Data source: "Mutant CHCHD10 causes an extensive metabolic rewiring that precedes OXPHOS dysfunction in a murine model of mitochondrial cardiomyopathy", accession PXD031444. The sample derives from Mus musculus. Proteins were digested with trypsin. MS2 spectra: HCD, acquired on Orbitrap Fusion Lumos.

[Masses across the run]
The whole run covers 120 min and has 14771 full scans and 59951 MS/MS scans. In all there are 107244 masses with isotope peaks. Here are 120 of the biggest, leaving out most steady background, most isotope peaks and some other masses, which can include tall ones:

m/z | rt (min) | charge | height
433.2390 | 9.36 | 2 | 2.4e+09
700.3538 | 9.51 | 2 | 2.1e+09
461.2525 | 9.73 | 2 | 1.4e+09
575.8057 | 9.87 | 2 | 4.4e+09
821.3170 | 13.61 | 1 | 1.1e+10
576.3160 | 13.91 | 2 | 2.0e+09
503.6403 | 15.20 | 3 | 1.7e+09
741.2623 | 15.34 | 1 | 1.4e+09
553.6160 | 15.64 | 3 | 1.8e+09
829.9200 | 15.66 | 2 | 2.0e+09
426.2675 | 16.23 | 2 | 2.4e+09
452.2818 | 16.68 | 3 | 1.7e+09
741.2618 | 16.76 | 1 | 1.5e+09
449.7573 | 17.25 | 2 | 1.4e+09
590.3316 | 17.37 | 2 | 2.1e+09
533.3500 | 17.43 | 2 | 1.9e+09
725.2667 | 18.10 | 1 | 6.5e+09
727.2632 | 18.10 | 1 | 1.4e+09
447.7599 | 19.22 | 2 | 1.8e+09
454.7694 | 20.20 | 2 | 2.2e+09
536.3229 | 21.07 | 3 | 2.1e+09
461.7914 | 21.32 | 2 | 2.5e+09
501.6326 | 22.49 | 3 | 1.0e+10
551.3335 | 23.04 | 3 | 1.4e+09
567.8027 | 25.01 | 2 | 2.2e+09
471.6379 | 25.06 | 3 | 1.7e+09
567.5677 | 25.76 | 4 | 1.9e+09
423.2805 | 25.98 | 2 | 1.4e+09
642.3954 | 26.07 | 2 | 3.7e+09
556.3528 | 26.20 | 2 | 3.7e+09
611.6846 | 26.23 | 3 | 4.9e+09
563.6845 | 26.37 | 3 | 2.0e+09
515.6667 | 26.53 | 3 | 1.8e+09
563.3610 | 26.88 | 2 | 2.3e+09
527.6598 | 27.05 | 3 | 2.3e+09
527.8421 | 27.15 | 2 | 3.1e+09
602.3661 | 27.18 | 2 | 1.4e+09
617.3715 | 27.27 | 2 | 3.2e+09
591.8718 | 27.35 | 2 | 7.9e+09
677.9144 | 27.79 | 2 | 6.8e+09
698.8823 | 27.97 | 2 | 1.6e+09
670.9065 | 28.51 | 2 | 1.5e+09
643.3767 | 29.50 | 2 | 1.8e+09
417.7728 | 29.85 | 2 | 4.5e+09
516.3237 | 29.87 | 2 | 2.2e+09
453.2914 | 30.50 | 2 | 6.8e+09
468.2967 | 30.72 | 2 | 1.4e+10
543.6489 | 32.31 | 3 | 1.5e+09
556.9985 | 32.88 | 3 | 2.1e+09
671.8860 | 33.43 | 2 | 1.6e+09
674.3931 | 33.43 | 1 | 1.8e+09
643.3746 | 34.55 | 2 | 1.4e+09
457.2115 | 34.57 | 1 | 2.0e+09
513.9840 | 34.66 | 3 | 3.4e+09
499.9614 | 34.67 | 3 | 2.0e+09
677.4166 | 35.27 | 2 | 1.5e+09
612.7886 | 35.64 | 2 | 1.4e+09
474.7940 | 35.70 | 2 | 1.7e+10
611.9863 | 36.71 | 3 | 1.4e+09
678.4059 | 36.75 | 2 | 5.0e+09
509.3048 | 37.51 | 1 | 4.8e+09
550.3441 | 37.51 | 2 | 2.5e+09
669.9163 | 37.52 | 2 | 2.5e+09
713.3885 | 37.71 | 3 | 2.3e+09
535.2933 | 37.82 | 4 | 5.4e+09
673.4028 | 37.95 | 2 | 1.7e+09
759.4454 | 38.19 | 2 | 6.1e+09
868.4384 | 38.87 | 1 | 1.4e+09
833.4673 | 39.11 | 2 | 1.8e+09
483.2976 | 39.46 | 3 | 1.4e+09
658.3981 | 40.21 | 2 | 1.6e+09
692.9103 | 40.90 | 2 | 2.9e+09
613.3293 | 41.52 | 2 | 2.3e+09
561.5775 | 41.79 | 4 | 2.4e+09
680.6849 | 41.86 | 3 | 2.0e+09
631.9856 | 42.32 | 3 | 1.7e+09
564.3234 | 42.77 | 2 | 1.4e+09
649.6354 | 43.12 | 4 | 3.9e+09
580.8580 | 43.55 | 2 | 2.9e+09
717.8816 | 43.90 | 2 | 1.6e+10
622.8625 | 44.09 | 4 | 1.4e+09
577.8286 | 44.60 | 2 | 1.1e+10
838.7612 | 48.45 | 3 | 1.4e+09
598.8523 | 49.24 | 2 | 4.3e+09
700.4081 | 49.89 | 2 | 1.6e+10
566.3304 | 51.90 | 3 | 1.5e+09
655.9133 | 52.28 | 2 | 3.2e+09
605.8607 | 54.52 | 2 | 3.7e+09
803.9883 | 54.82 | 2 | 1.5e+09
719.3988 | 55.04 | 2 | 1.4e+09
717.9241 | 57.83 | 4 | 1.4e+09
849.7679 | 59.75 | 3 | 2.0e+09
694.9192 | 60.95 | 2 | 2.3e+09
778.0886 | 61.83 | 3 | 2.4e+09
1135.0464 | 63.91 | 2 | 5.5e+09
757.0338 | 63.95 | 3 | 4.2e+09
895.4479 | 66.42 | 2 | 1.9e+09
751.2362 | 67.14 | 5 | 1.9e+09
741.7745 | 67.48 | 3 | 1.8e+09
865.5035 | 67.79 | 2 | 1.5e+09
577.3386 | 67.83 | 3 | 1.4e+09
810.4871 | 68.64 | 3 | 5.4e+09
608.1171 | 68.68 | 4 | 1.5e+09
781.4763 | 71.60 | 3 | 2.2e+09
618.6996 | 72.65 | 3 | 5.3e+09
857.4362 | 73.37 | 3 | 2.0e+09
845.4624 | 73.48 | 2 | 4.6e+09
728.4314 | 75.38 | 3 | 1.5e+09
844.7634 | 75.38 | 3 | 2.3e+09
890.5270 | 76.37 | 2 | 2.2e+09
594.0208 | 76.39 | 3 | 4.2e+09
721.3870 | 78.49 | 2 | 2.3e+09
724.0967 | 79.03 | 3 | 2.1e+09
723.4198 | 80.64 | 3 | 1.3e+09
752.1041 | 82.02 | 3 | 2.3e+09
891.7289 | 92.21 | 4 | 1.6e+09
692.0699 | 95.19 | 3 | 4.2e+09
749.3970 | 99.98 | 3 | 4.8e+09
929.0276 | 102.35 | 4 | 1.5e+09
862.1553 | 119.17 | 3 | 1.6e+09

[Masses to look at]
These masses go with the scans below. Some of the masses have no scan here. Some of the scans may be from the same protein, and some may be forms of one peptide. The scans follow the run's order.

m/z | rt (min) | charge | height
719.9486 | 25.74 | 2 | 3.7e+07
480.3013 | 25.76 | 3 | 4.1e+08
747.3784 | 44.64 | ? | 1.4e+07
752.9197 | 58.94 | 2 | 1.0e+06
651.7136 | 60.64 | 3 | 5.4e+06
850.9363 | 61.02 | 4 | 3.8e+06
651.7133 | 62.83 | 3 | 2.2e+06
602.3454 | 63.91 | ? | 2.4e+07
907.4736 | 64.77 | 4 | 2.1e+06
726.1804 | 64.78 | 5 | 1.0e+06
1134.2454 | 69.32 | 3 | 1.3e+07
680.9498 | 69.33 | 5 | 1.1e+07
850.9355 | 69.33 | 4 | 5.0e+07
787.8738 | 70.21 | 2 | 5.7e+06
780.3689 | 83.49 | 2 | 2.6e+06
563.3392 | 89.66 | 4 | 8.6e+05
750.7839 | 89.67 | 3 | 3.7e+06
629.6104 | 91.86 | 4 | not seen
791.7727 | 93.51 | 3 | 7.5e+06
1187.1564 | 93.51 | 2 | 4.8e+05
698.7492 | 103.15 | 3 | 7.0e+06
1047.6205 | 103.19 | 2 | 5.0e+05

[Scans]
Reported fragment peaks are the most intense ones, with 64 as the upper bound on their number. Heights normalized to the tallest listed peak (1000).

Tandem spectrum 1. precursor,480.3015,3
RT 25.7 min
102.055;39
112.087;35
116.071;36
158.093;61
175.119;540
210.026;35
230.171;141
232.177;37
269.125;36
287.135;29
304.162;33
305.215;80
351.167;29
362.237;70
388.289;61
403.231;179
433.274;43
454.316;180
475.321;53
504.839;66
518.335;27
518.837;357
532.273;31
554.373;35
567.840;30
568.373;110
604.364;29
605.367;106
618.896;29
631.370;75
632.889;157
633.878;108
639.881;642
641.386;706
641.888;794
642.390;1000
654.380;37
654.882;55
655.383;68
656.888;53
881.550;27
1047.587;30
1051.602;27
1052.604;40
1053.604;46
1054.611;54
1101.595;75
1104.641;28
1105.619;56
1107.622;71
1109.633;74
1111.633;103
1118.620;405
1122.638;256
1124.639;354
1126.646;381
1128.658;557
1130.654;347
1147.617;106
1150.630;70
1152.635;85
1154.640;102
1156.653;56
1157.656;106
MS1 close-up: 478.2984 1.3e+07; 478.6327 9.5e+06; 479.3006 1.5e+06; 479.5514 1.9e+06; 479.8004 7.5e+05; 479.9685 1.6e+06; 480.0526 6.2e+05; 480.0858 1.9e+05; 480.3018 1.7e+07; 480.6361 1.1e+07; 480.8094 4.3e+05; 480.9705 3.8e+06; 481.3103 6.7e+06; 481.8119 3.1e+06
Fragment assignments:
  102.055 Imm-E
  112.087 Imm-R-NH3
  158.093 y1-NH3
  175.119 y1
  287.135 y2-NH3
  304.162 y2
  305.215 intact tag
  362.237 b1
  403.231 y3
  454.316 b3(2+)
  475.321 b2
  518.837 b4(2+)
  532.273 y4
  568.373 b5(2+)
  632.889 b6(2+)
Ranking:
  [TMTpro]-GLK[TMTpro]EVER, 0.99
Source protein: Creatine kinase S-type, mitochondrial (Ckmt2, Q6P8J7)

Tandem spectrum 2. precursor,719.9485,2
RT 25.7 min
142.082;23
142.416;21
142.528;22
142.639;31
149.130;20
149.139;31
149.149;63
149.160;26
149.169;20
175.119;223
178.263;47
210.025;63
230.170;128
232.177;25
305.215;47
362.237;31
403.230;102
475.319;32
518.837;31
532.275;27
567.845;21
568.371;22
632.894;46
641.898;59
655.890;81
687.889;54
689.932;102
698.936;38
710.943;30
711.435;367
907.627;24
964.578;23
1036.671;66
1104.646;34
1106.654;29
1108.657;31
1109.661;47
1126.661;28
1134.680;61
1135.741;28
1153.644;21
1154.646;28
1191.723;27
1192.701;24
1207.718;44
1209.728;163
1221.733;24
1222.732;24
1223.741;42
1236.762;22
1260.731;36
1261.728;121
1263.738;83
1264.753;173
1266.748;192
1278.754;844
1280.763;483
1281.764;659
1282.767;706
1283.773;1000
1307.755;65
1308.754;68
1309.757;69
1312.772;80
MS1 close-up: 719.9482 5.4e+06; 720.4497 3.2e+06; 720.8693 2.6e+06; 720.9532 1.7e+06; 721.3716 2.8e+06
Same neutral mass as scan 1, at another charge and at about the same time. The peaks in common include scan 1's b1, b2, b4(2+), b5(2+), b6(2+), y1, y3 and y4.
Fragment assignments:
  175.119 y1
  305.215 intact tag
  362.237 b1
  403.230 y3
  475.319 b2
  518.837 b4(2+)
  532.275 y4
  568.371 b5(2+)
  632.894 b6(2+)
  710.943 prec-H2O(2+)
  711.435 prec-NH3(2+)
  907.627 b3
  964.578 y5
  1036.671 b4
  1135.741 b5
Ranking:
  [TMTpro]-GLK[TMTpro]EVER, 0.99
Source protein: Creatine kinase S-type, mitochondrial (Ckmt2, Q6P8J7)

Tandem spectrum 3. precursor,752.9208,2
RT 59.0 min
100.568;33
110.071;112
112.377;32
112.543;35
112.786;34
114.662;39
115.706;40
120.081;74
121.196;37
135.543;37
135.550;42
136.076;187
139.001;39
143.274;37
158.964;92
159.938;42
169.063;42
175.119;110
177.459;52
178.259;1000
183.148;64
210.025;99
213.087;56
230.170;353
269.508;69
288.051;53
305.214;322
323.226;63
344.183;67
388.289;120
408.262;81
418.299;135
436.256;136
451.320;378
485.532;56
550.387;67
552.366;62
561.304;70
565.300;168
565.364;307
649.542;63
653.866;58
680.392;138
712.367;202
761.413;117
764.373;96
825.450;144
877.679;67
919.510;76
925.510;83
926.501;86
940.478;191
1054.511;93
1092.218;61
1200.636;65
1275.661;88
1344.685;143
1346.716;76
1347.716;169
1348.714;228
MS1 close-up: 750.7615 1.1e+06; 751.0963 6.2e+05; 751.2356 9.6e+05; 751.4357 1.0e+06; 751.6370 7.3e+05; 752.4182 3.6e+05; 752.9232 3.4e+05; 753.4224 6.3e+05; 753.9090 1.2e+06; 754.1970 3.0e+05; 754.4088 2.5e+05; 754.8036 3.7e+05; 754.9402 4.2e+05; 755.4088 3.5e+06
Fragment assignments:
  120.081 Imm-F
  305.214 intact tag
  408.262 a1
  436.256 b1
  451.320 y1
  565.300 b2
  565.364 y2
  680.392 y3
  712.367 b3
  825.450 b4
  940.478 b5
Ranking:
  [TMTpro]-MEFIDNK[TMTpro], 0.99
Source protein: Serum response factor (Srf, Q9JM73)

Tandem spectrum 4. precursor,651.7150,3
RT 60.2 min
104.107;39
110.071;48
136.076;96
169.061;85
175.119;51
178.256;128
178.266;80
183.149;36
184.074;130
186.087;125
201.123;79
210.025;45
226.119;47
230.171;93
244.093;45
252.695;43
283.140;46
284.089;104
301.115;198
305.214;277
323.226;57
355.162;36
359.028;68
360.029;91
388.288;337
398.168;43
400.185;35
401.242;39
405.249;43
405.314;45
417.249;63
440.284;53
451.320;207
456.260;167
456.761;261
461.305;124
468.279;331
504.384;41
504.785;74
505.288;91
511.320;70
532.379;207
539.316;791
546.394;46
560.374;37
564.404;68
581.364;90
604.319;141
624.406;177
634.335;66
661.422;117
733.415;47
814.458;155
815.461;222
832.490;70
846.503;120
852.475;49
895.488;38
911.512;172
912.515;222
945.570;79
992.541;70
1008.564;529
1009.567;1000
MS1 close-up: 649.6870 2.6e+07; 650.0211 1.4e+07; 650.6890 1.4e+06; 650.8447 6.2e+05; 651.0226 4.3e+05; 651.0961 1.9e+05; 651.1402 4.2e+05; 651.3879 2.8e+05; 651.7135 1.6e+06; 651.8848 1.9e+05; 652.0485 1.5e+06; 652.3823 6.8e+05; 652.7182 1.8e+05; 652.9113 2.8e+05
Fragment assignments:
  169.061 b2-NH3
  175.119 y1
  186.087 b2
  284.089 b3-NH3
  301.115 b3
  305.214 intact tag
  405.249 internal PPPL
  456.260 y8(2+)
  504.785 y9(2+)
  505.288 y9(2+) M+1
  604.319 y5
  661.422 internal DIK[TMTpro]
  814.458 y7
  846.503 b5
  911.512 y8
  945.570 b6
  1008.564 y9
Ranking:
  GQDIK[TMTpro]VPPPLPQFGR, 0.99
Source protein: Creatine kinase S-type, mitochondrial (Ckmt2, Q6P8J7)

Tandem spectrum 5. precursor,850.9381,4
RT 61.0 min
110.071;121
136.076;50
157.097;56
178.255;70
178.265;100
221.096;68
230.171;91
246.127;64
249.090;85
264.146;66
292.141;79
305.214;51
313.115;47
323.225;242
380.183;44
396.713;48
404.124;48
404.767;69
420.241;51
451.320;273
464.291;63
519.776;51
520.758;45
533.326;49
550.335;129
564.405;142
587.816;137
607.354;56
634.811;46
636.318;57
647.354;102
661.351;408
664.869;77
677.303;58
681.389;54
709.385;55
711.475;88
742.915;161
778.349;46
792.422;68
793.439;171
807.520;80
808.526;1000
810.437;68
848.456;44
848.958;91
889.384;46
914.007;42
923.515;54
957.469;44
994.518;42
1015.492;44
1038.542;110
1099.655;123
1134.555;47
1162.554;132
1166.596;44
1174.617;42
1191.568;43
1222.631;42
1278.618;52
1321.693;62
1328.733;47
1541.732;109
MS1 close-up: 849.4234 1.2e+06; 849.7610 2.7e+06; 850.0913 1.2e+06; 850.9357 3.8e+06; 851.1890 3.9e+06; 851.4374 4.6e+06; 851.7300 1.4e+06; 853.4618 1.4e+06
Fragment assignments:
  110.071 Imm-H
  136.076 Imm-Y
  157.097 internal GV
  292.141 internal PGH
  305.214 intact tag
  404.124 internal DQC[Carbamidomethyl]
  404.767 y4(2+)
  451.320 y1
  550.335 y7(2+)
  564.405 y2
  607.354 y8(2+)
  664.869 y9(2+)
  711.475 y3
  742.915 y11(2+)
  793.439 y12(2+)
  808.526 y4
  848.456 y13-H2O(2+)
  848.958 y13-NH3(2+)
  914.007 y14(2+)
  957.469 b6
  994.518 b7-CH4SO
  1099.655 y7
  1222.631 y19(2+)
  1328.733 y9
Ranking:
  [TMTpro]-M[Oxidation]TPSGYTLDQC[Carbamidomethyl]IQTGVDNPGHPFIK[TMTpro], 0.90
Source protein: Creatine kinase S-type, mitochondrial (Ckmt2, Q6P8J7)

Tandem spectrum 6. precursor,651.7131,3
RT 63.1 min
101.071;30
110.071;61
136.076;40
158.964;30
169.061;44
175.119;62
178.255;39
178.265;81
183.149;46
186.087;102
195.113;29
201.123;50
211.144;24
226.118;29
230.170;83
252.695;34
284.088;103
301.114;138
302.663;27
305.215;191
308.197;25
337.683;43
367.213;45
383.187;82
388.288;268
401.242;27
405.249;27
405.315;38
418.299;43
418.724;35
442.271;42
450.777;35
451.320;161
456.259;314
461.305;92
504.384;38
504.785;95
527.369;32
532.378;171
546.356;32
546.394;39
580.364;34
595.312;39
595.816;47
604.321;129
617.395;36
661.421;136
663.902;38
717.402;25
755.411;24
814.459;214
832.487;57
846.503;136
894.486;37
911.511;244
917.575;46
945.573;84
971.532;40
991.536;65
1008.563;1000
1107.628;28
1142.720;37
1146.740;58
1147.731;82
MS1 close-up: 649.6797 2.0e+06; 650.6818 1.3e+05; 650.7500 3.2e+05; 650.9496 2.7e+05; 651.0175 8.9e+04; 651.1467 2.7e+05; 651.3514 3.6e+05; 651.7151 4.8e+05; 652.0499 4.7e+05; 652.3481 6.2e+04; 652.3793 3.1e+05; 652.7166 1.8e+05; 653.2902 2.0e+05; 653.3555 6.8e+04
Same precursor as scan 4, but 3 min later. The peaks in common include scan 4's b6, y1, y5, y7, y8, y8(2+), y9 and y9(2+).
Fragment assignments:
  101.071 Imm-Q
  169.061 b2-NH3
  175.119 y1
  183.149 internal PL-CO
  186.087 b2
  195.113 internal PP
  211.144 internal PL
  226.118 internal PQ
  284.088 b3-NH3
  301.114 b3
  302.663 y5(2+)
  305.215 intact tag
  308.197 internal PPL
  405.249 internal PPPL
  456.259 y8(2+)
  504.384 internal K[TMTpro]V-CO
  504.785 y9(2+)
  532.378 internal K[TMTpro]V
  546.394 internal IK[TMTpro]
  604.321 y5
  661.421 internal DIK[TMTpro]
  717.402 y6
  814.459 y7
  846.503 b5
  894.486 y8-NH3
  911.511 y8
  917.575 a6
  945.573 b6
  991.536 y9-NH3
  1008.563 y9
  1107.628 y10
Ranking:
  GQDIK[TMTpro]VPPPLPQFGR, 0.99
Source protein: Creatine kinase S-type, mitochondrial (Ckmt2, Q6P8J7)

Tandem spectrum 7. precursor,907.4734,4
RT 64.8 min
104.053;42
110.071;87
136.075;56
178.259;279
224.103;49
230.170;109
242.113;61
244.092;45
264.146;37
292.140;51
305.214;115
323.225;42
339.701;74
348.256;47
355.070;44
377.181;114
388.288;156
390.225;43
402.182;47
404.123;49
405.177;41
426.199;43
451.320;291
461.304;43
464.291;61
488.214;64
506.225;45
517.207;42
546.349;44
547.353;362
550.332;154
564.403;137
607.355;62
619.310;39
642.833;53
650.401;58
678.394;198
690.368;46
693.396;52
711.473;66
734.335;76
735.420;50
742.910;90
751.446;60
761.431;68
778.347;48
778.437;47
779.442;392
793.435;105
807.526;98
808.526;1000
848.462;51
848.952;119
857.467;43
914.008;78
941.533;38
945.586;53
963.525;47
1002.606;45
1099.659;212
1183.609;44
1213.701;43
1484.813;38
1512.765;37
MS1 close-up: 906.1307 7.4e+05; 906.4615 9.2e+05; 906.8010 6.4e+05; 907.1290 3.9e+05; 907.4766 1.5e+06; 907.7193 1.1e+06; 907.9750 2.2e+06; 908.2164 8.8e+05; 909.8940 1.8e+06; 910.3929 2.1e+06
Compared with scan 5, this peptide measures about 226.14 Da heavier. The peaks in common include that scan's y3, y4, y7, y7(2+), y8(2+), y11(2+), y12(2+) and y14(2+). Moved by the same mass: scan 5's b6 to 1183.609 (b8 here).
Fragment assignments:
  104.053 Imm-M
  110.071 Imm-H
  136.075 Imm-Y
  224.103 internal PSG-H2O
  242.113 internal PSG
  244.092 internal DQ
  292.140 internal PGH
  305.214 intact tag
  339.701 b3(2+)
  390.225 b4(2+)
  402.182 internal QC[Carbamidomethyl]I
  404.123 internal DQC[Carbamidomethyl]
  405.177 internal PSGY
  426.199 internal VDNP
  451.320 y1
  506.225 internal PSGYT
  517.207 internal LDQC[Carbamidomethyl]
  547.353 b2
  550.332 y7(2+)
  564.403 y2
  607.355 y8(2+)
  619.310 internal PSGYTL
  642.833 b9(2+)
  650.401 a3
  678.394 b3
  690.368 b10-H2O(2+)
  711.473 y3
  742.910 y11(2+)
  751.446 a4
  761.431 b4-H2O
  779.442 b4
  793.435 y12(2+)
  808.526 y4
  848.462 y13-H2O(2+)
  848.952 y13-NH3(2+)
  857.467 y13(2+)
  914.008 y14(2+)
  945.586 y5
  963.525 b6
  1002.606 y6
  1099.659 y7
  1183.609 b8
  1213.701 y8
  1484.813 y11
  1512.765 b11
Ranking:
  NK[TMTpro]MTPSGYTLDQC[Carbamidomethyl]IQTGVDNPGHPFIK[TMTpro], 0.99
Source protein: Creatine kinase S-type, mitochondrial (Ckmt2, Q6P8J7)

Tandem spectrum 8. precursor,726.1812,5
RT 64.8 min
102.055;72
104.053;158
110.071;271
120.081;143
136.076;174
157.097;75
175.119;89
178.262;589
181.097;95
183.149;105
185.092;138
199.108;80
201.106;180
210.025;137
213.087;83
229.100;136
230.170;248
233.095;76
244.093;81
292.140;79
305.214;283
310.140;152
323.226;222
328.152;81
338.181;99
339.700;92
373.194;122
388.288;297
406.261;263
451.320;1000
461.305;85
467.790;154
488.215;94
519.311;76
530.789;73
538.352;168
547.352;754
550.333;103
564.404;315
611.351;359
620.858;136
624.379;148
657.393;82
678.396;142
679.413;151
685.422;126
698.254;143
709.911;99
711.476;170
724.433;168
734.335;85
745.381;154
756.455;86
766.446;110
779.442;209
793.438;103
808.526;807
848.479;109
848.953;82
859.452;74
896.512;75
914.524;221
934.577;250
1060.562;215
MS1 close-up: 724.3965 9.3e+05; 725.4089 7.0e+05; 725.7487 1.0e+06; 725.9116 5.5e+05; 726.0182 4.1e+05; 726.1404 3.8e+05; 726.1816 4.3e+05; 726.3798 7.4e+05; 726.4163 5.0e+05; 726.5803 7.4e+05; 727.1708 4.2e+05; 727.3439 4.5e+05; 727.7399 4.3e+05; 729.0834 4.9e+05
The same neutral mass as scan 7, at another charge and at about the same time. Recurring here: scan 7's b3(2+), b4, y1, y2, y3, y4, y7(2+) and y12(2+).
Fragment assignments:
  104.053 Imm-M
  110.071 Imm-H
  120.081 Imm-F
  136.076 Imm-Y
  292.140 internal PGH
  305.214 intact tag
  339.700 b3(2+)
  451.320 y1
  547.352 b2
  550.333 y7(2+)
  564.404 y2
  678.396 b3
  711.476 y3
  779.442 b4
  793.438 y12(2+)
  808.526 y4
  848.953 y13-NH3(2+)
Ranking:
  NK[TMTpro]MTPSGYTLDQC[Carbamidomethyl]IQTGVDNPGHPFIK[TMTpro], 0.90
Source protein: Creatine kinase S-type, mitochondrial (Ckmt2, Q6P8J7)

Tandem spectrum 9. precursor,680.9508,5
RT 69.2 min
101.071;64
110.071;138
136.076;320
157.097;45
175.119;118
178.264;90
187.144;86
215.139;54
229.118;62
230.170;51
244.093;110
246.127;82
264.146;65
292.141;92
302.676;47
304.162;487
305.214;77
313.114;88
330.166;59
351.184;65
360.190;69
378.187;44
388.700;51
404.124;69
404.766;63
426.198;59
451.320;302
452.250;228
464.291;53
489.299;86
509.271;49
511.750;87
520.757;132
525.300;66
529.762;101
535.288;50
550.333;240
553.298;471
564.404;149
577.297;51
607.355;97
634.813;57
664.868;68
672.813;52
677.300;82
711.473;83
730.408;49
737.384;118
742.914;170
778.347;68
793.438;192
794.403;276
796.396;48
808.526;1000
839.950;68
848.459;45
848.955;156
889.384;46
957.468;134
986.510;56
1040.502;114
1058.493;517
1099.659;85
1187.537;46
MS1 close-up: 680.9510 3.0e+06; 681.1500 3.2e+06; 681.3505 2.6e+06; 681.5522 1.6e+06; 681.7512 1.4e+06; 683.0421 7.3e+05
Same neutral mass as scan 5, at another charge, but 8 min later. Recurring here: that scan's y4, y4(2+), y7, y7(2+), y8(2+), y9(2+), y11(2+) and y12(2+).
Fragment assignments:
  101.071 Imm-Q
  110.071 Imm-H
  136.076 Imm-Y
  157.097 internal GV
  187.144 internal TL-CO
  215.139 internal TL
  229.118 internal LD
  244.093 internal DQ
  292.141 internal PGH
  305.214 intact tag
  330.166 internal TLD
  404.124 internal DQC[Carbamidomethyl]
  404.766 y4(2+)
  426.198 internal VDNP
  451.320 y1
  452.250 b1
  489.299 b2-CH4SO
  525.300 a2
  535.288 b2-H2O
  550.333 y7(2+)
  553.298 b2
  564.404 y2
  607.355 y8(2+)
  664.868 y9(2+)
  711.473 y3
  730.408 b5-CH4SO
  737.384 b4
  742.914 y11(2+)
  793.438 y12(2+)
  794.403 b5
  808.526 y4
  848.459 y13-H2O(2+)
  848.955 y13-NH3(2+)
  957.468 b6
  1040.502 b7-H2O
  1099.659 y7
Ranking:
  [TMTpro]-M[Oxidation]TPSGYTLDQC[Carbamidomethyl]IQTGVDNPGHPFIK[TMTpro], 0.99
Source protein: Creatine kinase S-type, mitochondrial (Ckmt2, Q6P8J7)

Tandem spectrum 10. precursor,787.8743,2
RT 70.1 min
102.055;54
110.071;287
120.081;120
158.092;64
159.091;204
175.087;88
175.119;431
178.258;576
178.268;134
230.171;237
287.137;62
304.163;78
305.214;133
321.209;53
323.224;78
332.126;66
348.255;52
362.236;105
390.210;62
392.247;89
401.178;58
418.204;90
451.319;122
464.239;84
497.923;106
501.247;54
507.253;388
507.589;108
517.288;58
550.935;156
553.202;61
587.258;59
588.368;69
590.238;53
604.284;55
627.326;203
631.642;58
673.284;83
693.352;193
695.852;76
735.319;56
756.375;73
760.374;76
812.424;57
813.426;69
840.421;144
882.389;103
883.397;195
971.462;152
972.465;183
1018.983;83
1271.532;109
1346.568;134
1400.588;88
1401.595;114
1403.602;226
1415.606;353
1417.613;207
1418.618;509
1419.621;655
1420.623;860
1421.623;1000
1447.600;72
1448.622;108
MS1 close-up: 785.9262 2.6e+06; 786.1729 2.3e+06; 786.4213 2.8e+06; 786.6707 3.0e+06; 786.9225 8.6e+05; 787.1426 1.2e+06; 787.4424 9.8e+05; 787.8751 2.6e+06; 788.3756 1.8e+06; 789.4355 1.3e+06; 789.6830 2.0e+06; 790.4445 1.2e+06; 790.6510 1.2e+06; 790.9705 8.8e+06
Fragment assignments:
  102.055 Imm-E
  120.081 Imm-F
  158.092 y1-NH3
  159.091 Imm-W
  175.119 y1
  287.137 y2-NH3
  304.163 y2
  305.214 intact tag
  362.236 b1
  401.178 y3-NH3
  418.204 y3
  587.258 y4-NH3
  604.284 y4
  693.352 b3
  735.319 y5
  812.424 a4
  840.421 b4
  882.389 y6
  971.462 b5
  972.465 b5 M+1
Ranking:
  [TMTpro]-GW[Oxidation]EFMWNER, 0.75
  none of these, 0.25
Source protein: Creatine kinase S-type, mitochondrial (Ckmt2, Q6P8J7) (or a close relative), if the peptide is right

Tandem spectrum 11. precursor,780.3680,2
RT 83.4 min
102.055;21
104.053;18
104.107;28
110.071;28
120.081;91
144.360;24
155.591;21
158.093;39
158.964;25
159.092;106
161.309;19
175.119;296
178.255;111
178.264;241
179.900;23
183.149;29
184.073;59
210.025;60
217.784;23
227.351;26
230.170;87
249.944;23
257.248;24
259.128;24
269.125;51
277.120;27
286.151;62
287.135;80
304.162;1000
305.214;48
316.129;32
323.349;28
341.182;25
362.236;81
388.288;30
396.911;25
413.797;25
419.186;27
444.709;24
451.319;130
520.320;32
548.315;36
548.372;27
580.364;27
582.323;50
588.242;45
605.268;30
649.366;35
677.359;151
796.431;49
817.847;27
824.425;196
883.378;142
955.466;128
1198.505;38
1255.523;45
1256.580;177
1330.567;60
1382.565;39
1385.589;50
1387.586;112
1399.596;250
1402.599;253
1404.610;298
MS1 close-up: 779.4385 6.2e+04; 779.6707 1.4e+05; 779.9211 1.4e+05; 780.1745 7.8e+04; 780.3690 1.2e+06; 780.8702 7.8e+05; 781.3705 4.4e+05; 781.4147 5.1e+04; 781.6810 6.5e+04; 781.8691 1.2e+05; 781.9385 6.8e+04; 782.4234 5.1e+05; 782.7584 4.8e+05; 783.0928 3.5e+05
Fragment assignments:
  102.055 Imm-E
  104.053 Imm-M
  120.081 Imm-F
  158.093 y1-NH3
  159.092 Imm-W
  175.119 y1
  277.120 internal EF
  286.151 y2-H2O
  287.135 y2-NH3
  304.162 y2
  305.214 intact tag
  316.129 internal WE
  362.236 b1
  419.186 y3
  520.320 a2
  548.315 b2
  588.242 y4-NH3
  605.268 y4
  649.366 a3
  677.359 b3
  796.431 a4
  824.425 b4
  883.378 y6
  955.466 b5
  1198.505 y8
  1256.580 b7
Ranking:
  [TMTpro]-GWEFMWN[Deamidated]ER, 0.99
Source protein: Creatine kinase S-type, mitochondrial (Ckmt2, Q6P8J7) (or a close relative)

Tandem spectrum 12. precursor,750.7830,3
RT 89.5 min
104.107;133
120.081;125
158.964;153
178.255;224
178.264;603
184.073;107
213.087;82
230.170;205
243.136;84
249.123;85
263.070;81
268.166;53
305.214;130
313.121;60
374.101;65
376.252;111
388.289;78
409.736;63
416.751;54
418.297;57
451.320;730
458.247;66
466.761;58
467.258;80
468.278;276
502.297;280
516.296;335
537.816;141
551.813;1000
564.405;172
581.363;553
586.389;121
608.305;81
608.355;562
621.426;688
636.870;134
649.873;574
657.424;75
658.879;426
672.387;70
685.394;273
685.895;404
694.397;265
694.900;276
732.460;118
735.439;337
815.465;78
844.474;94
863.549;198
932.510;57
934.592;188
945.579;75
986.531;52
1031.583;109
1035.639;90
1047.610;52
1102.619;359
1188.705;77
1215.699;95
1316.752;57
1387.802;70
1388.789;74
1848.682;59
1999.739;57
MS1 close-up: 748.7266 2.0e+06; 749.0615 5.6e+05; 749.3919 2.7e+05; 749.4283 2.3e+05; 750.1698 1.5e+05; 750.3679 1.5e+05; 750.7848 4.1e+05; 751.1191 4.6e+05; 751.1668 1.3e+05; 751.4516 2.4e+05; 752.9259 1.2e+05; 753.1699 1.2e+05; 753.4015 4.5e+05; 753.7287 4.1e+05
Fragment assignments:
  243.136 internal LE
  305.214 intact tag
  409.736 b4(2+)
  451.320 y1
  458.247 b5-NH3(2+)
  466.761 b5(2+)
  516.296 b6(2+)
  551.813 b7(2+)
  564.405 y2
  608.355 b8(2+)
  621.426 y3
  649.873 b9-H2O(2+)
  658.879 b9(2+)
  685.394 b10-H2O(2+)
  685.895 b10-H2O(2+) M+1
  694.397 b10(2+)
  694.900 b10(2+) M+1
  732.460 y4-H2O
  815.465 b12(2+)
  863.549 y5
  932.510 b5
  934.592 y6
  1031.583 b6
  1035.639 y7
  1102.619 b7
  1215.699 b8
  1316.752 b9
Ranking:
  [TMTpro]-REVENVAITALEGLK[TMTpro], 0.99
Source protein: Creatine kinase S-type, mitochondrial (Ckmt2, Q6P8J7)

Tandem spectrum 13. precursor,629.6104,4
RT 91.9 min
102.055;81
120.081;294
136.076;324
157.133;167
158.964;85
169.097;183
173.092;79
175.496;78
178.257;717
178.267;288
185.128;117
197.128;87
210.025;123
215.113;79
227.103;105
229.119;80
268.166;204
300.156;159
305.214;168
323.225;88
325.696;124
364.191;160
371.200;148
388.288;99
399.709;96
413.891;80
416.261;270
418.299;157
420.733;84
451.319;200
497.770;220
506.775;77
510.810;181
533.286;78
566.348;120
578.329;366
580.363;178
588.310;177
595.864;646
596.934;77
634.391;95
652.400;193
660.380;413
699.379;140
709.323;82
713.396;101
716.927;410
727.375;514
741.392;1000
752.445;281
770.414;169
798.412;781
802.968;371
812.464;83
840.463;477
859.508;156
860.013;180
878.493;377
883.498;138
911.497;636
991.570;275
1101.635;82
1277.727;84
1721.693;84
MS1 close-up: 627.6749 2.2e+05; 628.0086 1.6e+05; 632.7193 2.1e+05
Fragment assignments:
  102.055 Imm-E
  215.113 y2-NH3
  300.156 internal LEG
  305.214 intact tag
  364.191 b6(2+)
  399.709 b7(2+)
  416.261 y4
  497.770 b9-H2O(2+)
  506.775 b9(2+)
  510.810 y7(2+)
  533.286 b10-H2O(2+)
  588.310 y6
  595.864 y9(2+)
  660.380 y10(2+)
  699.379 a6
  716.927 y11(2+)
  727.375 b6
  752.445 y12(2+)
  770.414 a7
  798.412 b7
  802.968 y13(2+)
  859.508 y14(2+)
  860.013 y14(2+) M+1
  883.498 a8
  911.497 b8
Ranking:
  REVENVAITALEGLK[TMTpro]GDLAGR, 0.99
Source protein: Creatine kinase S-type, mitochondrial (Ckmt2, Q6P8J7)

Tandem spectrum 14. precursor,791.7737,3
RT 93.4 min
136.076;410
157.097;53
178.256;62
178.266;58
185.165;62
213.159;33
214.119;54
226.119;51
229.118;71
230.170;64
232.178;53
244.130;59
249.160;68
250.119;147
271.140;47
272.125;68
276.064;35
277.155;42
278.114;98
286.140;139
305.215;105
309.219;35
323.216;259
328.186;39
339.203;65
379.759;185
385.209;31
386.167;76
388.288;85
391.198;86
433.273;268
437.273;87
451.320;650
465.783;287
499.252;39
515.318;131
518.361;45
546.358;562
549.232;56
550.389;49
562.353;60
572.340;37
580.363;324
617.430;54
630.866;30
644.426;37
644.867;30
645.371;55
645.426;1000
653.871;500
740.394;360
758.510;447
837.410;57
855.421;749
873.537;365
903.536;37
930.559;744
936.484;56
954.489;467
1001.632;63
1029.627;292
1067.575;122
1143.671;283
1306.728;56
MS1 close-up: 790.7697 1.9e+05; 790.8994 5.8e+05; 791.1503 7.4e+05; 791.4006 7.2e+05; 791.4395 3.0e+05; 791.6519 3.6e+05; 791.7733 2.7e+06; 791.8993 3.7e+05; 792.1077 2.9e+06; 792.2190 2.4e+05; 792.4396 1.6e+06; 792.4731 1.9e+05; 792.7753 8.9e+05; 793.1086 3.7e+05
Fragment assignments:
  136.076 Imm-Y
  157.097 internal GV
  185.165 internal IV-CO
  213.159 internal IV
  214.119 internal VN
  229.118 internal ID
  249.160 internal YL-CO
  250.119 internal NY-CO
  271.140 internal GVN
  272.125 internal DGV
  276.064 internal DC[Carbamidomethyl]
  277.155 internal YL
  278.114 internal NY
  286.140 internal IDG
  305.215 intact tag
  328.186 internal VID
  385.209 internal VIDG
  386.167 internal DGVN
  391.198 internal NYL
  433.273 b1
  451.320 y1
  518.361 a2
  546.358 b2
  562.353 y2-H2O
  580.363 y2
  617.430 a3
  645.426 b3
  740.394 y3
  758.510 b4
  837.410 y4-H2O
  855.421 y4
  873.537 b5
  930.559 b6
  936.484 y5-H2O
  954.489 y5
  1001.632 a7
  1029.627 b7
  1067.575 y6
  1143.671 b8
  1306.728 b9
Ranking:
  [TMTpro]-QIVIDGVNYLVDC[Carbamidomethyl]EK[TMTpro], 0.99
Source protein: Creatine kinase S-type, mitochondrial (Ckmt2, Q6P8J7)

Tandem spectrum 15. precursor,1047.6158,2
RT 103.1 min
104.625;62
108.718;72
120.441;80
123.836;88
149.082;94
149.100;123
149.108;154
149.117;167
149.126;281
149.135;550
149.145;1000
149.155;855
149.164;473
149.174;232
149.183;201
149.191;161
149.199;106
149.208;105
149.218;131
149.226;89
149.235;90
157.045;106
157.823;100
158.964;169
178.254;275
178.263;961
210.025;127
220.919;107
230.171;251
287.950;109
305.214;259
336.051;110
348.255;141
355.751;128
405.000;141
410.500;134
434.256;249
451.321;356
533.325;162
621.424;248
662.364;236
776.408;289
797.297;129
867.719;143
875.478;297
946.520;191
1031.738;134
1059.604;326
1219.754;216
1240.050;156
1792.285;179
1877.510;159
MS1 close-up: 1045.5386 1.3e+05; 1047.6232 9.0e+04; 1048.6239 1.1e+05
Compared with scan 12, the neutral mass is about 156.11 Da lighter. The peaks in common include that scan's y1 and y3. Moved by the same mass: that scan's b5 to 776.408 (b4 here), b6 to 875.478 (b5 here), b7 to 946.520 (b6 here), b8 to 1059.604 (b7 here).
Fragment assignments:
  305.214 intact tag
  434.256 b1
  451.321 y1
  533.325 b2
  621.424 y3
  662.364 b3
  776.408 b4
  875.478 b5
  946.520 b6
  1059.604 b7
  1219.754 y9
Ranking:
  [TMTpro]-EVENVAITALEGLK[TMTpro], 0.99
Source protein: Creatine kinase S-type, mitochondrial (Ckmt2, Q6P8J7)

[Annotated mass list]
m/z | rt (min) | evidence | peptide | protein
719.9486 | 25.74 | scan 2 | [TMTpro]-GLK[TMTpro]EVER | Ckmt2
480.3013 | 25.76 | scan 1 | [TMTpro]-GLK[TMTpro]EVER | Ckmt2
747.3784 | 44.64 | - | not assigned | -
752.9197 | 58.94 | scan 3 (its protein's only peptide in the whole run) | [TMTpro]-MEFIDNK[TMTpro] | Srf (rests on one peptide)
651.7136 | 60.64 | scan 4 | GQDIK[TMTpro]VPPPLPQFGR | Ckmt2
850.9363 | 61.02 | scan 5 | [TMTpro]-M[Oxidation]TPSGYTLDQC[Carbamidomethyl]IQTGVDNPGHPFIK[TMTpro] | Ckmt2
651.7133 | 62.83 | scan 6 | GQDIK[TMTpro]VPPPLPQFGR | Ckmt2
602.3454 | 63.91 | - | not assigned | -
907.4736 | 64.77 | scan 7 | NK[TMTpro]MTPSGYTLDQC[Carbamidomethyl]IQTGVDNPGHPFIK[TMTpro] | Ckmt2
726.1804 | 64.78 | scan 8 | NK[TMTpro]MTPSGYTLDQC[Carbamidomethyl]IQTGVDNPGHPFIK[TMTpro] | Ckmt2
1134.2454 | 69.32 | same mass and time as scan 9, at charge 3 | [TMTpro]-M[Oxidation]TPSGYTLDQC[Carbamidomethyl]IQTGVDNPGHPFIK[TMTpro] | Ckmt2
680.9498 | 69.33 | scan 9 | [TMTpro]-M[Oxidation]TPSGYTLDQC[Carbamidomethyl]IQTGVDNPGHPFIK[TMTpro] | Ckmt2
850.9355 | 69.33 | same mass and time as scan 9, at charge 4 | [TMTpro]-M[Oxidation]TPSGYTLDQC[Carbamidomethyl]IQTGVDNPGHPFIK[TMTpro] | Ckmt2
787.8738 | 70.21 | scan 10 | [TMTpro]-GW[Oxidation]EFMWNER (uncertain) | Ckmt2 (or a close relative), if the peptide is right
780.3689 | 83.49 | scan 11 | [TMTpro]-GWEFMWN[Deamidated]ER | Ckmt2 (or a close relative)
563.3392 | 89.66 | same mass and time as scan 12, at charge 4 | [TMTpro]-REVENVAITALEGLK[TMTpro] | Ckmt2
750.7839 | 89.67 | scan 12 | [TMTpro]-REVENVAITALEGLK[TMTpro] | Ckmt2
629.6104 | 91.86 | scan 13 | REVENVAITALEGLK[TMTpro]GDLAGR | Ckmt2
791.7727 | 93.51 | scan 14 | [TMTpro]-QIVIDGVNYLVDC[Carbamidomethyl]EK[TMTpro] | Ckmt2
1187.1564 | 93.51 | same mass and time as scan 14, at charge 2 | [TMTpro]-QIVIDGVNYLVDC[Carbamidomethyl]EK[TMTpro] | Ckmt2
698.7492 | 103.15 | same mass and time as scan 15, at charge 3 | [TMTpro]-EVENVAITALEGLK[TMTpro] | Ckmt2
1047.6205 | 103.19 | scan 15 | [TMTpro]-EVENVAITALEGLK[TMTpro] | Ckmt2

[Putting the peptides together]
- Scans 1, 2, 4, 5, 6, 7, 8, 9, 11, 12, 13, 14 and 15: 9 peptides of Creatine kinase S-type, mitochondrial (Ckmt2, Q6P8J7). These scans cover residues 78-104, 186-206, 290-296, 302-310, 385-399 and 404-418 of its 419 residues. 1 of the peptides could also come from a close relative. Scan 10 may belong here too.